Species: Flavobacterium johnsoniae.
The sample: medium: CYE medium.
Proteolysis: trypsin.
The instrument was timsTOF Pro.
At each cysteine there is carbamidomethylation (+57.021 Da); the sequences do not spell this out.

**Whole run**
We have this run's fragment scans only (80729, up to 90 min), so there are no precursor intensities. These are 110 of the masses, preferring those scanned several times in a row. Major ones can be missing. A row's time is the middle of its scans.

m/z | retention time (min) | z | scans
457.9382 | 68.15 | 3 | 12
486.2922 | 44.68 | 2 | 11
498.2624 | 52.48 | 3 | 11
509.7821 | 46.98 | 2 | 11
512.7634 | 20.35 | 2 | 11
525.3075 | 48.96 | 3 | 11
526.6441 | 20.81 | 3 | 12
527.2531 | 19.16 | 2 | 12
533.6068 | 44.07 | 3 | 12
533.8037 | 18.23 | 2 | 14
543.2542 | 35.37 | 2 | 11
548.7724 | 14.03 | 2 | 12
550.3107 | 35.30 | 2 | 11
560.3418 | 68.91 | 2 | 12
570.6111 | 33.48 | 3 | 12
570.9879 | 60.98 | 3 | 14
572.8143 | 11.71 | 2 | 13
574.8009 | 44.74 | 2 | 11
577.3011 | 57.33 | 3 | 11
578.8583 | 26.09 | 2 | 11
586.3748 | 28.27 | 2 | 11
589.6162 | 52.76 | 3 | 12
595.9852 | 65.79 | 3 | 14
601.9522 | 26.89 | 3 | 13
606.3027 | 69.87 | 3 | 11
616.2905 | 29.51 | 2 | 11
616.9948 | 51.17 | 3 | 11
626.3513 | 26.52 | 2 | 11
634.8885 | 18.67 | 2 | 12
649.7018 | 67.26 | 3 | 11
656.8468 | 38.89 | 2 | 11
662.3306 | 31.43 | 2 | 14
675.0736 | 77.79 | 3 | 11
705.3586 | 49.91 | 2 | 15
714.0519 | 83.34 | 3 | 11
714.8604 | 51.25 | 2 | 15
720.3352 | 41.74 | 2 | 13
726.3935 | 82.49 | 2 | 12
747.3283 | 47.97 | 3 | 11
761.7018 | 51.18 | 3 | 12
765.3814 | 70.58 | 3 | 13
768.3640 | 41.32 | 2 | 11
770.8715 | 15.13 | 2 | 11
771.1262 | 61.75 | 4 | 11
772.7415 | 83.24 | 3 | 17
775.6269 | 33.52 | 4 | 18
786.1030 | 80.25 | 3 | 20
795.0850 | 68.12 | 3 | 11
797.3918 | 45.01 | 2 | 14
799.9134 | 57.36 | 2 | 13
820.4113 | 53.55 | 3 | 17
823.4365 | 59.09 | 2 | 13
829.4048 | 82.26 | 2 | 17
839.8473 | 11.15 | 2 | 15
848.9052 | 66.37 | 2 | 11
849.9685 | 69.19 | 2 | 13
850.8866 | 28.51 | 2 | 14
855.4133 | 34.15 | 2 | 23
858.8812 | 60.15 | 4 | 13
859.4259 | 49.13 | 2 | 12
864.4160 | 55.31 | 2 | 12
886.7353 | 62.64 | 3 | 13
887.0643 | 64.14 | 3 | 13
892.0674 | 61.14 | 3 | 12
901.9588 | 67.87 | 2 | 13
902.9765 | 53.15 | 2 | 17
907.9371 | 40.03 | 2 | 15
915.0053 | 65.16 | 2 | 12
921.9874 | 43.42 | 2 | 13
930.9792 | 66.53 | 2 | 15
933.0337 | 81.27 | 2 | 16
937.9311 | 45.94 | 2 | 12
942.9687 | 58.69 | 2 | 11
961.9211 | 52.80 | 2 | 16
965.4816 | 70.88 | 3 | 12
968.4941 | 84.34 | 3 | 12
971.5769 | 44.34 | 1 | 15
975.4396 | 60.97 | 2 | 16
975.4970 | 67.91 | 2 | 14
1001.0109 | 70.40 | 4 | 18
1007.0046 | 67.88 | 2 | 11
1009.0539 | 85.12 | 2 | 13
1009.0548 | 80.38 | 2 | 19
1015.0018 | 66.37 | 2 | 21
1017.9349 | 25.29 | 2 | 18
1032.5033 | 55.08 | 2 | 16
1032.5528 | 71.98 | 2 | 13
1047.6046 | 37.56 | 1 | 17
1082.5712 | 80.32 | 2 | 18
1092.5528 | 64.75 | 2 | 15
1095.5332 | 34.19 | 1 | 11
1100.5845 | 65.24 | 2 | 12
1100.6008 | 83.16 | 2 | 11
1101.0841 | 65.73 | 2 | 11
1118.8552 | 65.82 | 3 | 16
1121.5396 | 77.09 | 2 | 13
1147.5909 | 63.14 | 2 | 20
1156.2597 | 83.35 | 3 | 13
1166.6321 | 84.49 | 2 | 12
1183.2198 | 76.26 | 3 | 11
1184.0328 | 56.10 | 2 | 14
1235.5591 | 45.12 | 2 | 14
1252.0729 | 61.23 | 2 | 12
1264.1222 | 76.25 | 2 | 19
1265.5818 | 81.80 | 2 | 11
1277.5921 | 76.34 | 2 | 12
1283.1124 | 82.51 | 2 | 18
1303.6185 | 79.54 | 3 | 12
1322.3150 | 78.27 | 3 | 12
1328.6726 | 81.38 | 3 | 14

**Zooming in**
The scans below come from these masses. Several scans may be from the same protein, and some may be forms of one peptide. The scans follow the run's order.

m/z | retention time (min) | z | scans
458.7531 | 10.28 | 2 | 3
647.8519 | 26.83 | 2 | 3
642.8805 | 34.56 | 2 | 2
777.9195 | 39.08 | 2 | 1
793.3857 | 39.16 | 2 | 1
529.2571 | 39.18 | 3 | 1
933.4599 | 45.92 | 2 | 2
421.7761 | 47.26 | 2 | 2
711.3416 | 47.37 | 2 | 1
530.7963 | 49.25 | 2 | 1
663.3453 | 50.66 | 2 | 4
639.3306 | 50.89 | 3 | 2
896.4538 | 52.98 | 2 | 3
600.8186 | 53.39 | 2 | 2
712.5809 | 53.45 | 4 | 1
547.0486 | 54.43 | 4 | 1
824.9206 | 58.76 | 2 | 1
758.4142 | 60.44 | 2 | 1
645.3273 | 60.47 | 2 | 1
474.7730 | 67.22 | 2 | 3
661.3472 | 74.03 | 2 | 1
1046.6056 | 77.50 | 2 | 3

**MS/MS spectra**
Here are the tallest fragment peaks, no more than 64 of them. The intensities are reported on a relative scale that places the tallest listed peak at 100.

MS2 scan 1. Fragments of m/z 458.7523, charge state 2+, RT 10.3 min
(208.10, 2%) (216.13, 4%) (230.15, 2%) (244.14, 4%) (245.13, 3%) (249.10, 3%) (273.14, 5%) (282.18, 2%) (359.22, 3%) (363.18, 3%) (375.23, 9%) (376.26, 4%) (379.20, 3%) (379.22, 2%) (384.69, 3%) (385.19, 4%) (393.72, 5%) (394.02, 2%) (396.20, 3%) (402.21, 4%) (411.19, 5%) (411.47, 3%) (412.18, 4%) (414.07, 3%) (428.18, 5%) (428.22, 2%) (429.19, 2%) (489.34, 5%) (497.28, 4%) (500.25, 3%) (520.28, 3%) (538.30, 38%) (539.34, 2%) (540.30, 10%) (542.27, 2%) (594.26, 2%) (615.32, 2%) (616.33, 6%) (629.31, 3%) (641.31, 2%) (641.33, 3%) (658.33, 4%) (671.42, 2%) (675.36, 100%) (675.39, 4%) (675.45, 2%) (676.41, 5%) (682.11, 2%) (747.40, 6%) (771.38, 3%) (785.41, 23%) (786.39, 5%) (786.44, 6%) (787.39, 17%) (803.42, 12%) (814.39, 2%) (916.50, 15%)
Sequence: IQHYISR, fairly high, 95%
Interpreted peaks:
y2-H2O	244.14
y2-NH3	245.13
b6-NH3(2+)	363.18
y3	375.23
b3	379.20
y6(2+)	402.21
y4-H2O	520.28
y4	538.30
b4	542.27
y5-NH3	658.33
y5	675.36
y6-H2O	785.41
y6-NH3	786.39
y6	803.42
precursor	916.50

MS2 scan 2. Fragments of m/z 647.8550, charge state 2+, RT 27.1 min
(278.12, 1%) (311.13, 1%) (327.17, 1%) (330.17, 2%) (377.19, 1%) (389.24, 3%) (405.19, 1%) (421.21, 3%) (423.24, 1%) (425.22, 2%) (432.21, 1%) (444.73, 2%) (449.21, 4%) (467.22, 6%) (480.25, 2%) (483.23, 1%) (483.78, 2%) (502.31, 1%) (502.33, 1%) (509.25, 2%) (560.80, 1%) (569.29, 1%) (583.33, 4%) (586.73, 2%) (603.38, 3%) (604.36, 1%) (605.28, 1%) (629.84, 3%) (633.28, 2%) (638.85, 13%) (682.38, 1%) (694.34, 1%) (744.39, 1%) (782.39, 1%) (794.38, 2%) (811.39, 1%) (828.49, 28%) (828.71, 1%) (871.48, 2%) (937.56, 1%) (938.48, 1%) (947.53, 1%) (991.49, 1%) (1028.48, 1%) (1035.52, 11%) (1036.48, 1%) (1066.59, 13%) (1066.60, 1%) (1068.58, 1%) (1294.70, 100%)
Sequence: EVTHPQTIELK, high, 99%
Interpreted peaks:
b3	330.17
y3	389.24
b8-H2O(2+)	444.73
b4-H2O	449.21
b4	467.22
y4	502.33
b9-H2O(2+)	509.25
y10(2+)	583.33
y5	603.38
precursor-H2O(2+)	638.85
int(PQTIEL)	682.38
y7	828.49
y8-H2O	947.53
b9	1035.52
y9	1066.59
precursor	1294.70

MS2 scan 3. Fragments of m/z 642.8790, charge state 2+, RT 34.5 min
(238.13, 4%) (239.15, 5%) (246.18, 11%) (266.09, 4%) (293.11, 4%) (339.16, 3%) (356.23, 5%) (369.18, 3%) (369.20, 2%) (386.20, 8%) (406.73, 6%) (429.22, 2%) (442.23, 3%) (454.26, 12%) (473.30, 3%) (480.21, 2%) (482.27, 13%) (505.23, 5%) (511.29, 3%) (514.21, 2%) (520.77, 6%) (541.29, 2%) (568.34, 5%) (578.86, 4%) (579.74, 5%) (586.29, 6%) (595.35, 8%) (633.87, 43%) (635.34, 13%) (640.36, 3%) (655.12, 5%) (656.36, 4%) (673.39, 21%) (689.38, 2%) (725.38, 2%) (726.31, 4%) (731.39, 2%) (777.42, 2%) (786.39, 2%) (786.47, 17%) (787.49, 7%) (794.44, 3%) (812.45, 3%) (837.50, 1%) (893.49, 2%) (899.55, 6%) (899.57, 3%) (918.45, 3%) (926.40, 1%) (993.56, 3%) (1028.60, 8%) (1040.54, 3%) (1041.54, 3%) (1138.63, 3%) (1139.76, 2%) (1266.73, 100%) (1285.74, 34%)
Sequence: QKEIIAEVQVK, high, 99%
Interpreted peaks:
b2-H2O	239.15
y2	246.18
b3-NH3	369.18
b3	386.20
b7(2+)	406.73
b4-NH3	482.27
b9-H2O(2+)	511.29
y10(2+)	578.86
b5-NH3	595.35
precursor-H2O(2+)	633.87
y6-NH3	656.36
y6	673.39
y7	786.47
b7-H2O	794.44
b7	812.45
b8-H2O	893.49
y8	899.55
y9	1028.60
b10	1138.63

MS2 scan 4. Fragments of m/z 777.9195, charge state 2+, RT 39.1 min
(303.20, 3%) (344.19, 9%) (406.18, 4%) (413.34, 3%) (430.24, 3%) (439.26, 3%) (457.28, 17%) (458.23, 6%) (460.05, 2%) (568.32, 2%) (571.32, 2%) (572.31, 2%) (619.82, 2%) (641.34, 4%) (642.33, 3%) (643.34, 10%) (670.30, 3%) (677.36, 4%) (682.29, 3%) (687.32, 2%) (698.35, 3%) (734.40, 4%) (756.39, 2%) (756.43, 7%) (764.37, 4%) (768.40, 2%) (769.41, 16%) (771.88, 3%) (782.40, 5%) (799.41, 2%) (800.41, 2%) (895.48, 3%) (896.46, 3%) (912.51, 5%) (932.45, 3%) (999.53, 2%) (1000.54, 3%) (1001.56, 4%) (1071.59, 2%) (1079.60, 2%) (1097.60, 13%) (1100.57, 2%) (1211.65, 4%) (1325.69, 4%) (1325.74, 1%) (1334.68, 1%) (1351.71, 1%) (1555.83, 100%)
Sequence: TKNNPMLIGEPGVGK, high, 99%
Interpreted peaks:
y3	303.20
b3	344.19
a4	430.24
y5	457.28
b4	458.23
y6-H2O	568.32
int(PMLIGE)	641.34
y7	643.34
y8	756.43
precursor-NH3(2+)	769.41
b7-NH3	782.40
b7	799.41
b8-NH3	895.48
b8	912.51
y10	1000.54
y11-H2O	1079.60
y11	1097.60
y12	1211.65
y13	1325.69
b13-NH3	1334.68
b13	1351.71

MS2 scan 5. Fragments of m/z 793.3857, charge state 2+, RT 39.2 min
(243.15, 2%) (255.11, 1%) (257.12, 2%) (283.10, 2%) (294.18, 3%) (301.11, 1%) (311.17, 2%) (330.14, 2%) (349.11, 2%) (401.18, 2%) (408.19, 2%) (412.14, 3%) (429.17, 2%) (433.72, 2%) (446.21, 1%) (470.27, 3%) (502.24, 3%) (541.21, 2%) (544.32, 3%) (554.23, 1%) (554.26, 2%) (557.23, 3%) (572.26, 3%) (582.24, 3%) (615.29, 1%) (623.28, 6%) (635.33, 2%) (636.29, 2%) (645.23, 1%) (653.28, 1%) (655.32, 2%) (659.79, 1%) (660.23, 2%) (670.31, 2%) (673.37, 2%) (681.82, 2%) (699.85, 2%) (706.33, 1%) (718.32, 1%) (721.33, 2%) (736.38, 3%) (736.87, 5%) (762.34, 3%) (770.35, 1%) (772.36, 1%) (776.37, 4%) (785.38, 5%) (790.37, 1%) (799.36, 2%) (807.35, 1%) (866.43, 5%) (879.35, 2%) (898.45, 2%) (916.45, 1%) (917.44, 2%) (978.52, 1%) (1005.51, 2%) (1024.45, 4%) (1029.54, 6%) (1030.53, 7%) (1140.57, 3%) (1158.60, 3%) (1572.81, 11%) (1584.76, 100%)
Sequence: N[Deamidated]GQQQIENEHIFK, medium, 70%; else NGQ[Deamidated]QQIENEHIFK, very low, 15%
Too few site-determining ions to place the modification firmly.
Interpreted peaks (top candidate):
b3-H2O	283.10
y2	294.18
b3	301.11
a4	401.18
b4-NH3	412.14
b4	429.17
y4	544.32
b5	557.23
b6-NH3	653.28
b6	670.31
y5	673.37
b7	799.36
y7-H2O	898.45
y7	916.45
b9-H2O	1024.45
y8	1029.54
y9-NH3	1140.57

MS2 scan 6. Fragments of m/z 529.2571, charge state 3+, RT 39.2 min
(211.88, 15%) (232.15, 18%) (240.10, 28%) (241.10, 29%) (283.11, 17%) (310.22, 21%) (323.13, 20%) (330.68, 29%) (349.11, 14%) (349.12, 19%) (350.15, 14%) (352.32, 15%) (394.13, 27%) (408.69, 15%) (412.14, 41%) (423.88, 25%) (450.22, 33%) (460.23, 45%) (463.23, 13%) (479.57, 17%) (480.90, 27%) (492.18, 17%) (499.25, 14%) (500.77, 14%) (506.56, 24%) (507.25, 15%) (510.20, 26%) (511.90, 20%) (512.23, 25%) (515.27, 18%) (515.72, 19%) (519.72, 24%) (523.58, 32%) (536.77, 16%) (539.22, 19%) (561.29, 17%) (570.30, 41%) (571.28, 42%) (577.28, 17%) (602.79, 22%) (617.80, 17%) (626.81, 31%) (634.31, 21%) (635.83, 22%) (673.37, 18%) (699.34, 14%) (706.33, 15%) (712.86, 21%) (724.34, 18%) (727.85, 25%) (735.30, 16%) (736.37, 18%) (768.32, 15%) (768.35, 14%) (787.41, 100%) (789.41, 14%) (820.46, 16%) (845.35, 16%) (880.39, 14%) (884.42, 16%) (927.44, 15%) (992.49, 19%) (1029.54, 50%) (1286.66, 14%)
Sequence: NGQQ[Deamidated]QIENEHIFK, very low, 20%; else N[Deamidated]GQQQIENEHIFK, very low, 10%; else NGQQQ[Deamidated]IENEHIFK, very low, 10%; else NGQ[Deamidated]QQIENEHIFK, very low, 5%
Too few site-determining ions to place the modification firmly.
Interpreted peaks (top candidate):
b3-NH3	283.11
b4-NH3	412.14
y7-NH3(2+)	450.22
int(QQ[Deamidated]QI)	499.25
int(ENEH)	510.20
y8(2+)	515.27
precursor-NH3(3+)	523.58
b5-H2O	539.22
y9-H2O(2+)	570.30
y5	673.37
y11-NH3(2+)	699.34
y12-NH3(2+)	727.85
y12(2+)	736.37
y6	787.41
y8	1029.54
y10	1286.66

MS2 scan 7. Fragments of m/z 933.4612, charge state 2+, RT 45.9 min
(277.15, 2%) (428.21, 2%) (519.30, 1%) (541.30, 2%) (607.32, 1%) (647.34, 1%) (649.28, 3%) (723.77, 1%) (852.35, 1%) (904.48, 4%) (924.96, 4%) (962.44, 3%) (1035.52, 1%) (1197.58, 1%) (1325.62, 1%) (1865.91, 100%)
Sequence: ELANLEYEEKEEITR, fairly high, 90%
Interpreted peaks:
b4	428.21
b5	541.30
y5	647.34
y7	904.48
precursor-NH3(2+)	924.96
b8	962.44
y10	1325.62
precursor	1865.91

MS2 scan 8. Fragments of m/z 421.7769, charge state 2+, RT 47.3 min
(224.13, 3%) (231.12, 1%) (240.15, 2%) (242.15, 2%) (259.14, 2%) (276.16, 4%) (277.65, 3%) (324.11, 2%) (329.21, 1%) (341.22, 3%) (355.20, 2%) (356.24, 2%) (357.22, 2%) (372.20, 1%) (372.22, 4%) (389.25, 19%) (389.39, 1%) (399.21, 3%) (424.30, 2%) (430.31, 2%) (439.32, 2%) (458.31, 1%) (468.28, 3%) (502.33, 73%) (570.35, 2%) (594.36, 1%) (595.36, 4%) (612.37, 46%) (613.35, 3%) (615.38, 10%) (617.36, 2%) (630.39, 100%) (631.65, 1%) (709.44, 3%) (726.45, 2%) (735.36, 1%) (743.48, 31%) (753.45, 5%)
Sequence: VLQILTR, high, 99%
Interpreted peaks:
y2	276.16
b3	341.22
y3-NH3	372.22
y3	389.25
y4	502.33
y5	630.39
y6-NH3	726.45
y6	743.48

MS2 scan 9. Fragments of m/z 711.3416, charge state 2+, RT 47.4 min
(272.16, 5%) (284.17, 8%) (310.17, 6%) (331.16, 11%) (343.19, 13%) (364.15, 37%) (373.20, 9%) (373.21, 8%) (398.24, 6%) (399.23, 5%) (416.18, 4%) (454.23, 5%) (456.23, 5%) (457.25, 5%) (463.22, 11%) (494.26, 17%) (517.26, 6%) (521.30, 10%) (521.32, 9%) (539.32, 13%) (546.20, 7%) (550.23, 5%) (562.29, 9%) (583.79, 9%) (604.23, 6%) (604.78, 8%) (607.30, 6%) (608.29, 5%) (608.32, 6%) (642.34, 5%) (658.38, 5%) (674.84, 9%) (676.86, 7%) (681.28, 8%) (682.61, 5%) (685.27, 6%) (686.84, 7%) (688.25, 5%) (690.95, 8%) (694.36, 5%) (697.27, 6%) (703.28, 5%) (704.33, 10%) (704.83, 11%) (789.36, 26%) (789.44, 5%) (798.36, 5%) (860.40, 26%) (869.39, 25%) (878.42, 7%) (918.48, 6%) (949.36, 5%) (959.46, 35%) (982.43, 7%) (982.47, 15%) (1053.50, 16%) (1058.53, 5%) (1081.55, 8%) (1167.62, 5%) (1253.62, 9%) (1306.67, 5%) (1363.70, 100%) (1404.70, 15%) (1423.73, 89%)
Sequence: TDFVVAGDNMGPAK, fairly high, 90%
Interpreted peaks:
b3	364.15
b4	463.22
b5	562.29
y8	789.36
y9	860.40
y10	959.46
y11	1058.53

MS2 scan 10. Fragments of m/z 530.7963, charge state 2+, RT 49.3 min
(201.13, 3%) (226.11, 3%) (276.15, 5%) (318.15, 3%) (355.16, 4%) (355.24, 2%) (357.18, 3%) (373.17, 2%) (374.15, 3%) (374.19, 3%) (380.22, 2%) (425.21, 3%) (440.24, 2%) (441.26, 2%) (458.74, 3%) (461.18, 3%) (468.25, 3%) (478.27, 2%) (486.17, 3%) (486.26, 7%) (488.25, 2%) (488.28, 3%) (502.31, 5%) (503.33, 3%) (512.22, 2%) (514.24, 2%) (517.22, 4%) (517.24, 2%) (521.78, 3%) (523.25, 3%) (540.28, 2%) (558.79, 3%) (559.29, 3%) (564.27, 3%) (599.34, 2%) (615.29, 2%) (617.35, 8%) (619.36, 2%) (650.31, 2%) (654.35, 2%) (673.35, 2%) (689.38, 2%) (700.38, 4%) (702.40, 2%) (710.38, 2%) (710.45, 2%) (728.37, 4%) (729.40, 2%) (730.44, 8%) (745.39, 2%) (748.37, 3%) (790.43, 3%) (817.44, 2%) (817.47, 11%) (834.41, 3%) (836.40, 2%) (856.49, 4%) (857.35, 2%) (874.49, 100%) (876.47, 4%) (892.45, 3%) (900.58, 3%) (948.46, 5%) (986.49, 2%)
Sequence: SVGSIDIIEK, high, 99%
Interpreted peaks:
y2	276.15
int(GSID)	373.17
y5-H2O	599.34
y5	617.35
b7-H2O	654.35
y6	730.44
y7	817.47
y8-H2O	856.49
y8	874.49

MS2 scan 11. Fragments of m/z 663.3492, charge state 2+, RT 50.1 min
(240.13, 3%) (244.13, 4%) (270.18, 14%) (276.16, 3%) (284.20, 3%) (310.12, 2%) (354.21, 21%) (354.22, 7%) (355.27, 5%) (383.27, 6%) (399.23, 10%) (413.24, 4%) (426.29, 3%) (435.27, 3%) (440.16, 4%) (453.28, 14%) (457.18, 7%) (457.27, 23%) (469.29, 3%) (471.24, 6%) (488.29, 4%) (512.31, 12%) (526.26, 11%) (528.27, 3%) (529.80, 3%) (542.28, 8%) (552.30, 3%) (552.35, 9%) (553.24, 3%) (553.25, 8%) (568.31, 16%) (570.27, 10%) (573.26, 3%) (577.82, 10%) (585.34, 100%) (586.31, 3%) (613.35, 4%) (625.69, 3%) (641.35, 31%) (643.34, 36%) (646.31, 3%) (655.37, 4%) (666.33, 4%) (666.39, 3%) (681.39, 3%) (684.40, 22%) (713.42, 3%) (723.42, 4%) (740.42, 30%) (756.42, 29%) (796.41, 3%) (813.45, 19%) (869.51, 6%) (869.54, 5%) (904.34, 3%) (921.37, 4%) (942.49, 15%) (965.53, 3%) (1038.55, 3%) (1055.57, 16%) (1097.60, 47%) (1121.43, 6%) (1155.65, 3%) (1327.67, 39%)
Compared with scan 4, the neutral mass is about 229.14 Da lighter. The peaks in common include that scan's y5, y7, y8 and y11. Shifted by that mass: scan 4's b7 to 570.27 (b5 here).
Sequence: NNPMLIGEPGVGK, high, 99%
Interpreted peaks:
int(LIGE)	413.24
b4-NH3	440.16
b4	457.18
y5	457.27
b5-NH3	553.25
y6-H2O	568.31
b5	570.27
y6	586.31
y7	643.34
b6-NH3	666.33
y8	756.42
y9	869.51
y11	1097.60
Apparently also in the isolation window: VAVLEEVPQKVN [z=2] - b3 270.18, b4 383.27, b5 512.31, y5 585.34, b6 641.35, y6 684.40, b7 740.42, y7 813.45, y8 942.49, b9 965.53, y9 1055.57

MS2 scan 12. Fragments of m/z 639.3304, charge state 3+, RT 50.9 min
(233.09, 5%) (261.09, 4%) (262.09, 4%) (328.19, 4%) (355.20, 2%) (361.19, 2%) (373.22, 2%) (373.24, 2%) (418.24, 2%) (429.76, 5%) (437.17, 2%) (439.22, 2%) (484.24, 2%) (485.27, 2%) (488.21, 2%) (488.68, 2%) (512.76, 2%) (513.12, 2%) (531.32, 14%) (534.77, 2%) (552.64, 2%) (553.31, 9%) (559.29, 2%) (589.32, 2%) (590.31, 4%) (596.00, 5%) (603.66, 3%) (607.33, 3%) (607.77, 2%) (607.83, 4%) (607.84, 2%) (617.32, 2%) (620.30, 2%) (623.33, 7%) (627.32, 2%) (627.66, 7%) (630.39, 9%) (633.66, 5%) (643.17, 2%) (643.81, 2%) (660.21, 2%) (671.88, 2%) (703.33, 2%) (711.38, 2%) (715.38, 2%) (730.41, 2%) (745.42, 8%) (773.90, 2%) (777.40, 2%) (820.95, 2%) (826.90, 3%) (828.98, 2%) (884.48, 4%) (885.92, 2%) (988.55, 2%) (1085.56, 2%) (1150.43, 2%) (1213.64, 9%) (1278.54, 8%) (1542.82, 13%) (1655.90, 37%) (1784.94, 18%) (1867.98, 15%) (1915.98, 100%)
Sequence: MEINSKPEELDVLDRK, high, 99%
Interpreted peaks:
a2	233.09
b2	261.09
int(LDV)	328.19
y6(2+)	373.22
y3	418.24
y7(2+)	429.76
int(KPEE)	484.24
y8-H2O(2+)	485.27
b4	488.21
y4	531.32
y14(3+)	552.64
y10(2+)	607.33
y5	630.39
precursor-NH3(3+)	633.66
b11(2+)	643.81
b6	703.33
y6	745.42
y15-NH3(2+)	884.48
y10	1213.64
y13	1542.82
y14	1655.90
y15	1784.94
precursor	1915.98

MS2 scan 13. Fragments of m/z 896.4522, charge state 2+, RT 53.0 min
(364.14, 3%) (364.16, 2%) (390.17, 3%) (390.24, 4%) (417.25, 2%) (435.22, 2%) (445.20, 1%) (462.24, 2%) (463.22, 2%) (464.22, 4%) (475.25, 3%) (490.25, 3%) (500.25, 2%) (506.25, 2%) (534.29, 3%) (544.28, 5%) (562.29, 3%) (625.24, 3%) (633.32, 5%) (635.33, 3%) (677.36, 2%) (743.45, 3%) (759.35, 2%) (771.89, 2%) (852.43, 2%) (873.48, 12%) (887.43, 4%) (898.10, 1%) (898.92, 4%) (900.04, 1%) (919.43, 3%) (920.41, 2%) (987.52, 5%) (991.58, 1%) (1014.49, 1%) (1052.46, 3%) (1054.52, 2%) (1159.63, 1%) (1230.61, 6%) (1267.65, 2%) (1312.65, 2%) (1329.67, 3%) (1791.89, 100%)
Relative to scan 9, the neutral mass is about 370.22 Da heavier. The peaks in common include scan 9's b3, b4 and b5. Moved by the same mass: scan 9's y9 to 1230.61 (y12 here), y10 to 1329.67 (y13 here).
Sequence: TDFVVAGDNMGPAKLEK, fairly high, 90%
Interpreted peaks:
b3	364.14
int(FVVA)	417.25
a4	435.22
b4-H2O	445.20
b4	463.22
b5-H2O	544.28
b5	562.29
b6	633.32
y8	873.48
b9	919.43
y9	987.52
y12	1230.61
y13-NH3	1312.65
y13	1329.67
precursor	1791.89

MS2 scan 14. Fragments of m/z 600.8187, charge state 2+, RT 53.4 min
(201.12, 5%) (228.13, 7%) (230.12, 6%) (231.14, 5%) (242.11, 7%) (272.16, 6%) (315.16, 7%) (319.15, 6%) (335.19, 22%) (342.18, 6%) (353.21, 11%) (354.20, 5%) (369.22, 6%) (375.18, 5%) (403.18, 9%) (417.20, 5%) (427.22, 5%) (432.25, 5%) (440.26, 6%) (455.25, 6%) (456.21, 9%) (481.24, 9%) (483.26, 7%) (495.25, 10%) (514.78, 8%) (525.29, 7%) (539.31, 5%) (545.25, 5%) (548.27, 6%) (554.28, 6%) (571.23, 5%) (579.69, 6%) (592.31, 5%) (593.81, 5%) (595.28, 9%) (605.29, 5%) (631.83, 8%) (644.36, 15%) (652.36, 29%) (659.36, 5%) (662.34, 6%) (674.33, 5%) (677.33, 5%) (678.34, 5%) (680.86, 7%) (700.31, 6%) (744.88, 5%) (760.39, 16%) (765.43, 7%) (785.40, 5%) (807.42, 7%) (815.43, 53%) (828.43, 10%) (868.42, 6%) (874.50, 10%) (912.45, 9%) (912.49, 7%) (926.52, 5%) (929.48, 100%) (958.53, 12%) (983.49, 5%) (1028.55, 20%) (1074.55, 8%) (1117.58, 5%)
Sequence: ATVNYGIFTSK, low, 50%; else ATVNYGLFTSK, low, 50%
These differ only by I and L, which have the same mass.
Interpreted peaks (top candidate):
int(TV)	201.12
b3	272.16
int(TVN)	315.16
y3	335.19
int(YGIF)	481.24
y9(2+)	514.78
precursor-NH3(2+)	592.31
y6	652.36
y7	815.43
y8-NH3	912.45
y8	929.48
y9	1028.55

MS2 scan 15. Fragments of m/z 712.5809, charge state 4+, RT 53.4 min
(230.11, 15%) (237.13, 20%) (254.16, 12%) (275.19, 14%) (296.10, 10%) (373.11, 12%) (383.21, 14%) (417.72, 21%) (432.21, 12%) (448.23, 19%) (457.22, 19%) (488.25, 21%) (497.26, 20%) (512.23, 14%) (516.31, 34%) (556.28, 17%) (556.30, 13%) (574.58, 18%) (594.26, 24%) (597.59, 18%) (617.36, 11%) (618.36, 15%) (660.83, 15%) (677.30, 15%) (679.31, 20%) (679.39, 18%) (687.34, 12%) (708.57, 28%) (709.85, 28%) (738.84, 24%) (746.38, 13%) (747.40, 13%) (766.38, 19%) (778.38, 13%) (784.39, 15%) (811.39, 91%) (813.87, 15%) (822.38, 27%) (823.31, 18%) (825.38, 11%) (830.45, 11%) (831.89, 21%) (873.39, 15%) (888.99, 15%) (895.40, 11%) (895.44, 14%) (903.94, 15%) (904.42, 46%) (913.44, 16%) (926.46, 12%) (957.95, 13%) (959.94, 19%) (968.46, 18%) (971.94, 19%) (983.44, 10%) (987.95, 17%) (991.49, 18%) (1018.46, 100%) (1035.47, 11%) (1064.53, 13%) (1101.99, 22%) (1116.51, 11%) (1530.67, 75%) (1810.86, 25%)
Sequence: RPENSEVTQYITHCPECETELVR, high, 99%
Interpreted peaks:
b2-NH3	237.13
b2	254.16
b3	383.21
b8-H2O(2+)	448.23
b8(2+)	457.22
b4	497.26
int(ITHC)	512.23
y4	516.31
b10-NH3(2+)	594.26
y5	617.36
y16(3+)	679.31
b12(2+)	709.85
b13(2+)	778.38
y13-NH3(2+)	813.87
y13(2+)	822.38
y14-NH3(2+)	895.40
b8-H2O	895.44
b8	913.44
y16(2+)	1018.46
y8	1035.47
y12	1530.67

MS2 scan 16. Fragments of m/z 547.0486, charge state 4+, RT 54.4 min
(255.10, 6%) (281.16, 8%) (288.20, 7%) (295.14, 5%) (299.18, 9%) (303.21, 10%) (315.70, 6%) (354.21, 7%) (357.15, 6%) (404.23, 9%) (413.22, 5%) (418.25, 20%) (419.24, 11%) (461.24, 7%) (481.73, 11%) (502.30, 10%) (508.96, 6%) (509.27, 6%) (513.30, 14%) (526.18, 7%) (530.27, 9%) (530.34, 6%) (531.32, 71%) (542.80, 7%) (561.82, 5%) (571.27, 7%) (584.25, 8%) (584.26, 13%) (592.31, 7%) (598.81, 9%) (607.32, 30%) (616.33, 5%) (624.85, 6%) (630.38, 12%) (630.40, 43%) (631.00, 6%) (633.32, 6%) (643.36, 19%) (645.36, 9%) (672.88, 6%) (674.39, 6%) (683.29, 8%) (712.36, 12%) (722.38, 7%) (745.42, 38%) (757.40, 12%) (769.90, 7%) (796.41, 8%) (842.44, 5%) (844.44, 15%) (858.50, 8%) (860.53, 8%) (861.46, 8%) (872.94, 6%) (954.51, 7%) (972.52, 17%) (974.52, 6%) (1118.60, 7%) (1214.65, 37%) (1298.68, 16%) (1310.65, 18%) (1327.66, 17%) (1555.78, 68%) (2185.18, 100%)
Compared with scan 12, the neutral mass is about 269.20 Da heavier. Recurring here: scan 12's y3, y4, y5, y6 and y10(2+). Moved by the same mass: scan 12's b2 to 530.27 (b4 here), b4 to 757.40 (b6 here), b6 to 972.52 (b8 here).
Sequence: LRMEINSKPEELDVLDRK, high, 99%
Interpreted peaks:
y2	303.21
y5(2+)	315.70
y3	418.25
b4	530.27
y4	531.32
precursor-NH3(4+)	542.80
y10-NH3(2+)	598.81
y10(2+)	607.32
y5	630.40
b5	643.36
b12-NH3(2+)	712.36
y6	745.42
b6	757.40
b7	844.44
y7	858.50
b8-H2O	954.51
b8	972.52
b11-NH3	1310.65
b11	1327.66
b13	1555.78
precursor	2185.18

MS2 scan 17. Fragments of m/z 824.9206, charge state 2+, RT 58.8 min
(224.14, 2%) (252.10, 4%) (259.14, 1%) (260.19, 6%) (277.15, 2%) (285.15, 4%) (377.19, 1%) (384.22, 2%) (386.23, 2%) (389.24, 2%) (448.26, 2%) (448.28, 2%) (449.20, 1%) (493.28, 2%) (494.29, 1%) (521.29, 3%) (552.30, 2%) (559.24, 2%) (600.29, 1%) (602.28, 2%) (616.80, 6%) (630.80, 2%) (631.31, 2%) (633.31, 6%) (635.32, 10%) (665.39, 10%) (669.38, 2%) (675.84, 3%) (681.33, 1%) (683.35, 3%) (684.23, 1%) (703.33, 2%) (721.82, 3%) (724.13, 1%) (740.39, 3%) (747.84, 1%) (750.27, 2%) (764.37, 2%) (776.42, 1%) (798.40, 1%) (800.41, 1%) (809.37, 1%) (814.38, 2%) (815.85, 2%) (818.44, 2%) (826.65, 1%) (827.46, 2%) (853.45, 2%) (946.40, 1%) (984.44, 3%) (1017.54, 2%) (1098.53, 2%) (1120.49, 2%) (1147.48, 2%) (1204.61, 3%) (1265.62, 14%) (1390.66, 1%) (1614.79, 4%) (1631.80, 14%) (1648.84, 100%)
Sequence: NGLVHNYADLYELK, high, 99%
Interpreted peaks:
b3	285.15
b4	384.22
y3	389.24
b5	521.29
y4	552.30
b11(2+)	630.80
y10(2+)	633.31
b6	635.32
y5	665.39
b7	798.40
b9	984.44
y10	1265.62
precursor	1648.84

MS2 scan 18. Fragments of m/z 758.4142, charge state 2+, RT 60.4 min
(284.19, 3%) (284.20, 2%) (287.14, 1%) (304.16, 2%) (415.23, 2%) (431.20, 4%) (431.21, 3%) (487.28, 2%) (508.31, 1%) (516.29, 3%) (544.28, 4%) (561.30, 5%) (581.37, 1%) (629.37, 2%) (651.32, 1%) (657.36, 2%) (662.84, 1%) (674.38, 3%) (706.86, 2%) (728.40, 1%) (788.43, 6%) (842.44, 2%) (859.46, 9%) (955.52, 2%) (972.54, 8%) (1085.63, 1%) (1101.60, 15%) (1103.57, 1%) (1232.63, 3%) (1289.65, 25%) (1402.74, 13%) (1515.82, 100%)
Sequence: ILGMELANLKEER, high, 99%
Interpreted peaks:
y2-NH3	287.14
y2	304.16
b4	415.23
int(LGME)	431.20
b5	544.28
y4	561.30
a6	629.37
b6	657.36
b12-NH3(2+)	662.84
y5	674.38
b7	728.40
y6	788.43
b8	842.44
y7	859.46
b9	955.52
y8	972.54
y9	1101.60
y10	1232.63
y11	1289.65
y12	1402.74
precursor	1515.82

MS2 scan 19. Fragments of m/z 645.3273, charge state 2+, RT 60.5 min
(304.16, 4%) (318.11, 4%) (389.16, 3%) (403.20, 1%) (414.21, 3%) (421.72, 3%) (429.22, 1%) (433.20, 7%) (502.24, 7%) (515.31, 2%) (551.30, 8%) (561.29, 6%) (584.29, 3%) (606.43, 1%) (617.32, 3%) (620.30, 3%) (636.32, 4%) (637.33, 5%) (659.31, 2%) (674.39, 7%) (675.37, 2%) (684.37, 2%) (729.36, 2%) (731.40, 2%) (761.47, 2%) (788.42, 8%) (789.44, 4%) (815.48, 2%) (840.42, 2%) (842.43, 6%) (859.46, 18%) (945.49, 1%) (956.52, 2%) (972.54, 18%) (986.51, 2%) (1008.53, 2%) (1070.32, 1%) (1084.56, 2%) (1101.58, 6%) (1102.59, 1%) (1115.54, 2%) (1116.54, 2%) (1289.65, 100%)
Against scan 18, this peptide measures about 226.17 Da lighter. Recurring here: that scan's y2, y4, y5, y6, y7, y8 and y9. Shifted by that mass: that scan's b5 to 318.11 (b3 here), b7 to 502.24 (b5 here), b9 to 729.36 (b7 here).
Sequence: GMELANLKEER, high, 99%
Interpreted peaks:
y2	304.16
b3	318.11
y7-NH3(2+)	421.72
y3	433.20
b5	502.24
y9(2+)	551.30
y4	561.29
precursor-H2O(2+)	636.32
y5	674.39
b7	729.36
y6	788.42
b8-NH3	840.42
y7-NH3	842.43
y7	859.46
y8	972.54
b9	986.51
y9-NH3	1084.56
y9	1101.58
b10	1115.54
b10+i	1116.54
precursor	1289.65

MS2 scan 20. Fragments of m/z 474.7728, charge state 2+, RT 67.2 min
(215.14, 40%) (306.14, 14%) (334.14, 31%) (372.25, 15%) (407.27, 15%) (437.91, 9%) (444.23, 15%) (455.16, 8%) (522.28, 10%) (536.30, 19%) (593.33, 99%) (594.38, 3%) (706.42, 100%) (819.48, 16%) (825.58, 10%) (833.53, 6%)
Sequence: ELIGEFLK, high, 99%
Interpreted peaks:
a2	215.14
int(GEF)	334.14
y3	407.27
y4	536.30
y5	593.33
y6	706.42
y7	819.48

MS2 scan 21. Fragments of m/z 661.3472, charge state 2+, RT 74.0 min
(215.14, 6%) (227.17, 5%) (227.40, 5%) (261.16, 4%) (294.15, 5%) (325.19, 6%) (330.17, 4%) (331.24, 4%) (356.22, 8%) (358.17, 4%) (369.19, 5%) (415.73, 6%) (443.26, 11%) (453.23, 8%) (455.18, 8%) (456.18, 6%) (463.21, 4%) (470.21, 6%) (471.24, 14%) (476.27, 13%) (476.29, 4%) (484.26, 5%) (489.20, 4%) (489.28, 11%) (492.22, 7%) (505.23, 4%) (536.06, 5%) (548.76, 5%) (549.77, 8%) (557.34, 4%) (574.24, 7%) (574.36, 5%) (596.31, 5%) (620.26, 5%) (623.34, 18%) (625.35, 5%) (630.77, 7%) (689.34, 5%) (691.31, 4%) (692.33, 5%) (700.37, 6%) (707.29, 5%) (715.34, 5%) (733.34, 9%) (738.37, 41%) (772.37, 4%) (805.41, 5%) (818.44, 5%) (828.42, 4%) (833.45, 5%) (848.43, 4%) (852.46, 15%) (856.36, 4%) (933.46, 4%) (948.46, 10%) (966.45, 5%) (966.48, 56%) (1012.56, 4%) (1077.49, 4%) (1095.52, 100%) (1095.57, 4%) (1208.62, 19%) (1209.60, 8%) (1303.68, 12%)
Sequence: LLEDIDFLSKE, high, 99%
Interpreted peaks:
b2	227.17
int(FL)	261.16
b3	356.22
b4-H2O	453.23
b4	471.24
y4	476.27
int(FLSK)	476.29
y5	623.34
y6	738.37
b7-H2O	828.42
y7-H2O	833.45
y8-H2O	948.46
y8	966.48
y9	1095.52
y10	1208.62

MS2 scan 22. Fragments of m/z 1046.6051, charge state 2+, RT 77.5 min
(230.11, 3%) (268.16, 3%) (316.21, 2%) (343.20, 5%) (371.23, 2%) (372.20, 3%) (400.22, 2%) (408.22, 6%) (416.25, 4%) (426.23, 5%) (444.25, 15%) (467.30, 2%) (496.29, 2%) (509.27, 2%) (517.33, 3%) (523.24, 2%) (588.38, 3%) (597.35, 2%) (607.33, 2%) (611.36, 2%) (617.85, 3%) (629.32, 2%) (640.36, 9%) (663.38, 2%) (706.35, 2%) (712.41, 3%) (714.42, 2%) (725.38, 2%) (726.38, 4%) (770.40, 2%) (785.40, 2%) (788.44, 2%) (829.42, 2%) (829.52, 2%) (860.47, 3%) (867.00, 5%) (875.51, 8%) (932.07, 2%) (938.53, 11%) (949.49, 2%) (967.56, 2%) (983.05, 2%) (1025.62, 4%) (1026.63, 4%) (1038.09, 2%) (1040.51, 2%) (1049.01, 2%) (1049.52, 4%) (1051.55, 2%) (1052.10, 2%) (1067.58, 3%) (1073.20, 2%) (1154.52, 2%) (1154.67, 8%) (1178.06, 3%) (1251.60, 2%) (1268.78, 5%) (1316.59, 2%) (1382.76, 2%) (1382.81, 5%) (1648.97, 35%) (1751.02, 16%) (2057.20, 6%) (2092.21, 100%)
Sequence: TGAITPVANLEPVQLAGTIVK, high, 99%
Interpreted peaks:
b3	230.11
int(PVA)	268.16
b4	343.20
int(GTIV)	371.23
a5	416.25
b5-H2O	426.23
b5	444.25
y5	517.33
y6	588.38
b7	640.36
y8	829.52
y17-NH3(2+)	867.00
y17(2+)	875.51
y18(2+)	932.07
b10	938.53
y19(2+)	967.56
y10	1025.62
precursor-NH3(2+)	1038.09
b11	1067.58
y11	1154.67
y16	1648.97
precursor	2092.21

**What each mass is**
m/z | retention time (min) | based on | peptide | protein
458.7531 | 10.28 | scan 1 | IQHYISR | ligA
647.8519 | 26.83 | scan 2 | EVTHPQTIELK | DNA mismatch repair protein MutS domain protein (A5FFT2)
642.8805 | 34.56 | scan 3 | QKEIIAEVQVK | DNA mismatch repair protein MutS domain protein (A5FFT2)
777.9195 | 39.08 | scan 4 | TKNNPMLIGEPGVGK | clpB
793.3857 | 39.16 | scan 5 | N[Deamidated]GQQQIENEHIFK (site uncertain) | clpB
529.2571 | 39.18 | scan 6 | NGQQ[Deamidated]QIENEHIFK (only a guess) | clpB, if the peptide is right
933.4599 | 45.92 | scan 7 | ELANLEYEEKEEITR | DNA mismatch repair protein MutS domain protein (A5FFT2)
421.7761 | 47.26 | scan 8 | VLQILTR | clpB
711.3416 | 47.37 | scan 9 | TDFVVAGDNMGPAK | ligA
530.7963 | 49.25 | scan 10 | SVGSIDIIEK | DNA mismatch repair protein MutS domain protein (A5FFT2)
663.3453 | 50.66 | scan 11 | NNPMLIGEPGVGK | clpB
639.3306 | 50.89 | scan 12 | MEINSKPEELDVLDRK | clpB
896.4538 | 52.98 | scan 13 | TDFVVAGDNMGPAKLEK | ligA
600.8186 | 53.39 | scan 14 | ATVNYGIFTSK (I or L uncertain) | DNA mismatch repair protein MutS domain protein (A5FFT2)
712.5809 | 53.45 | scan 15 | RPENSEVTQYITHCPECETELVR | ligA
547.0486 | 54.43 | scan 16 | LRMEINSKPEELDVLDRK | clpB
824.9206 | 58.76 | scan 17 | NGLVHNYADLYELK | ligA
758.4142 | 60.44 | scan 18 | ILGMELANLKEER | clpB
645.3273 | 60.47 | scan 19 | GMELANLKEER | clpB
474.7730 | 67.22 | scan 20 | ELIGEFLK | DNA mismatch repair protein MutS domain protein (A5FFT2)
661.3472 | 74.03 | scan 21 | LLEDIDFLSKE | Protein SCO1/2 (A0A1M5RG84)
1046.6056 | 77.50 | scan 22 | TGAITPVANLEPVQLAGTIVK | ligA

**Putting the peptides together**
- Scans 1, 9, 13, 15, 17 and 22: 6 peptides of DNA ligase (ligA, A5FE87). These scans cover residues 329-349, 390-412, 435-441, 460-473 and 630-646 of its 668 residues.
- Scans 2, 3, 7, 10, 14 and 20: 6 peptides of DNA mismatch repair protein MutS domain protein (Fjoh_2913, A5FFT2). These scans cover residues 237-251, 322-332, 607-614, 638-648, 685-694 and 697-707 of its 721 residues.
- Scans 4, 5, 8, 11, 12, 16, 18 and 19: 8 peptides of Chaperone protein ClpB (clpB, A5FED1). These scans cover residues 24-36, 188-194, 196-210, 399-416 and 438-450 of its 867 residues. Scan 6 may belong here too.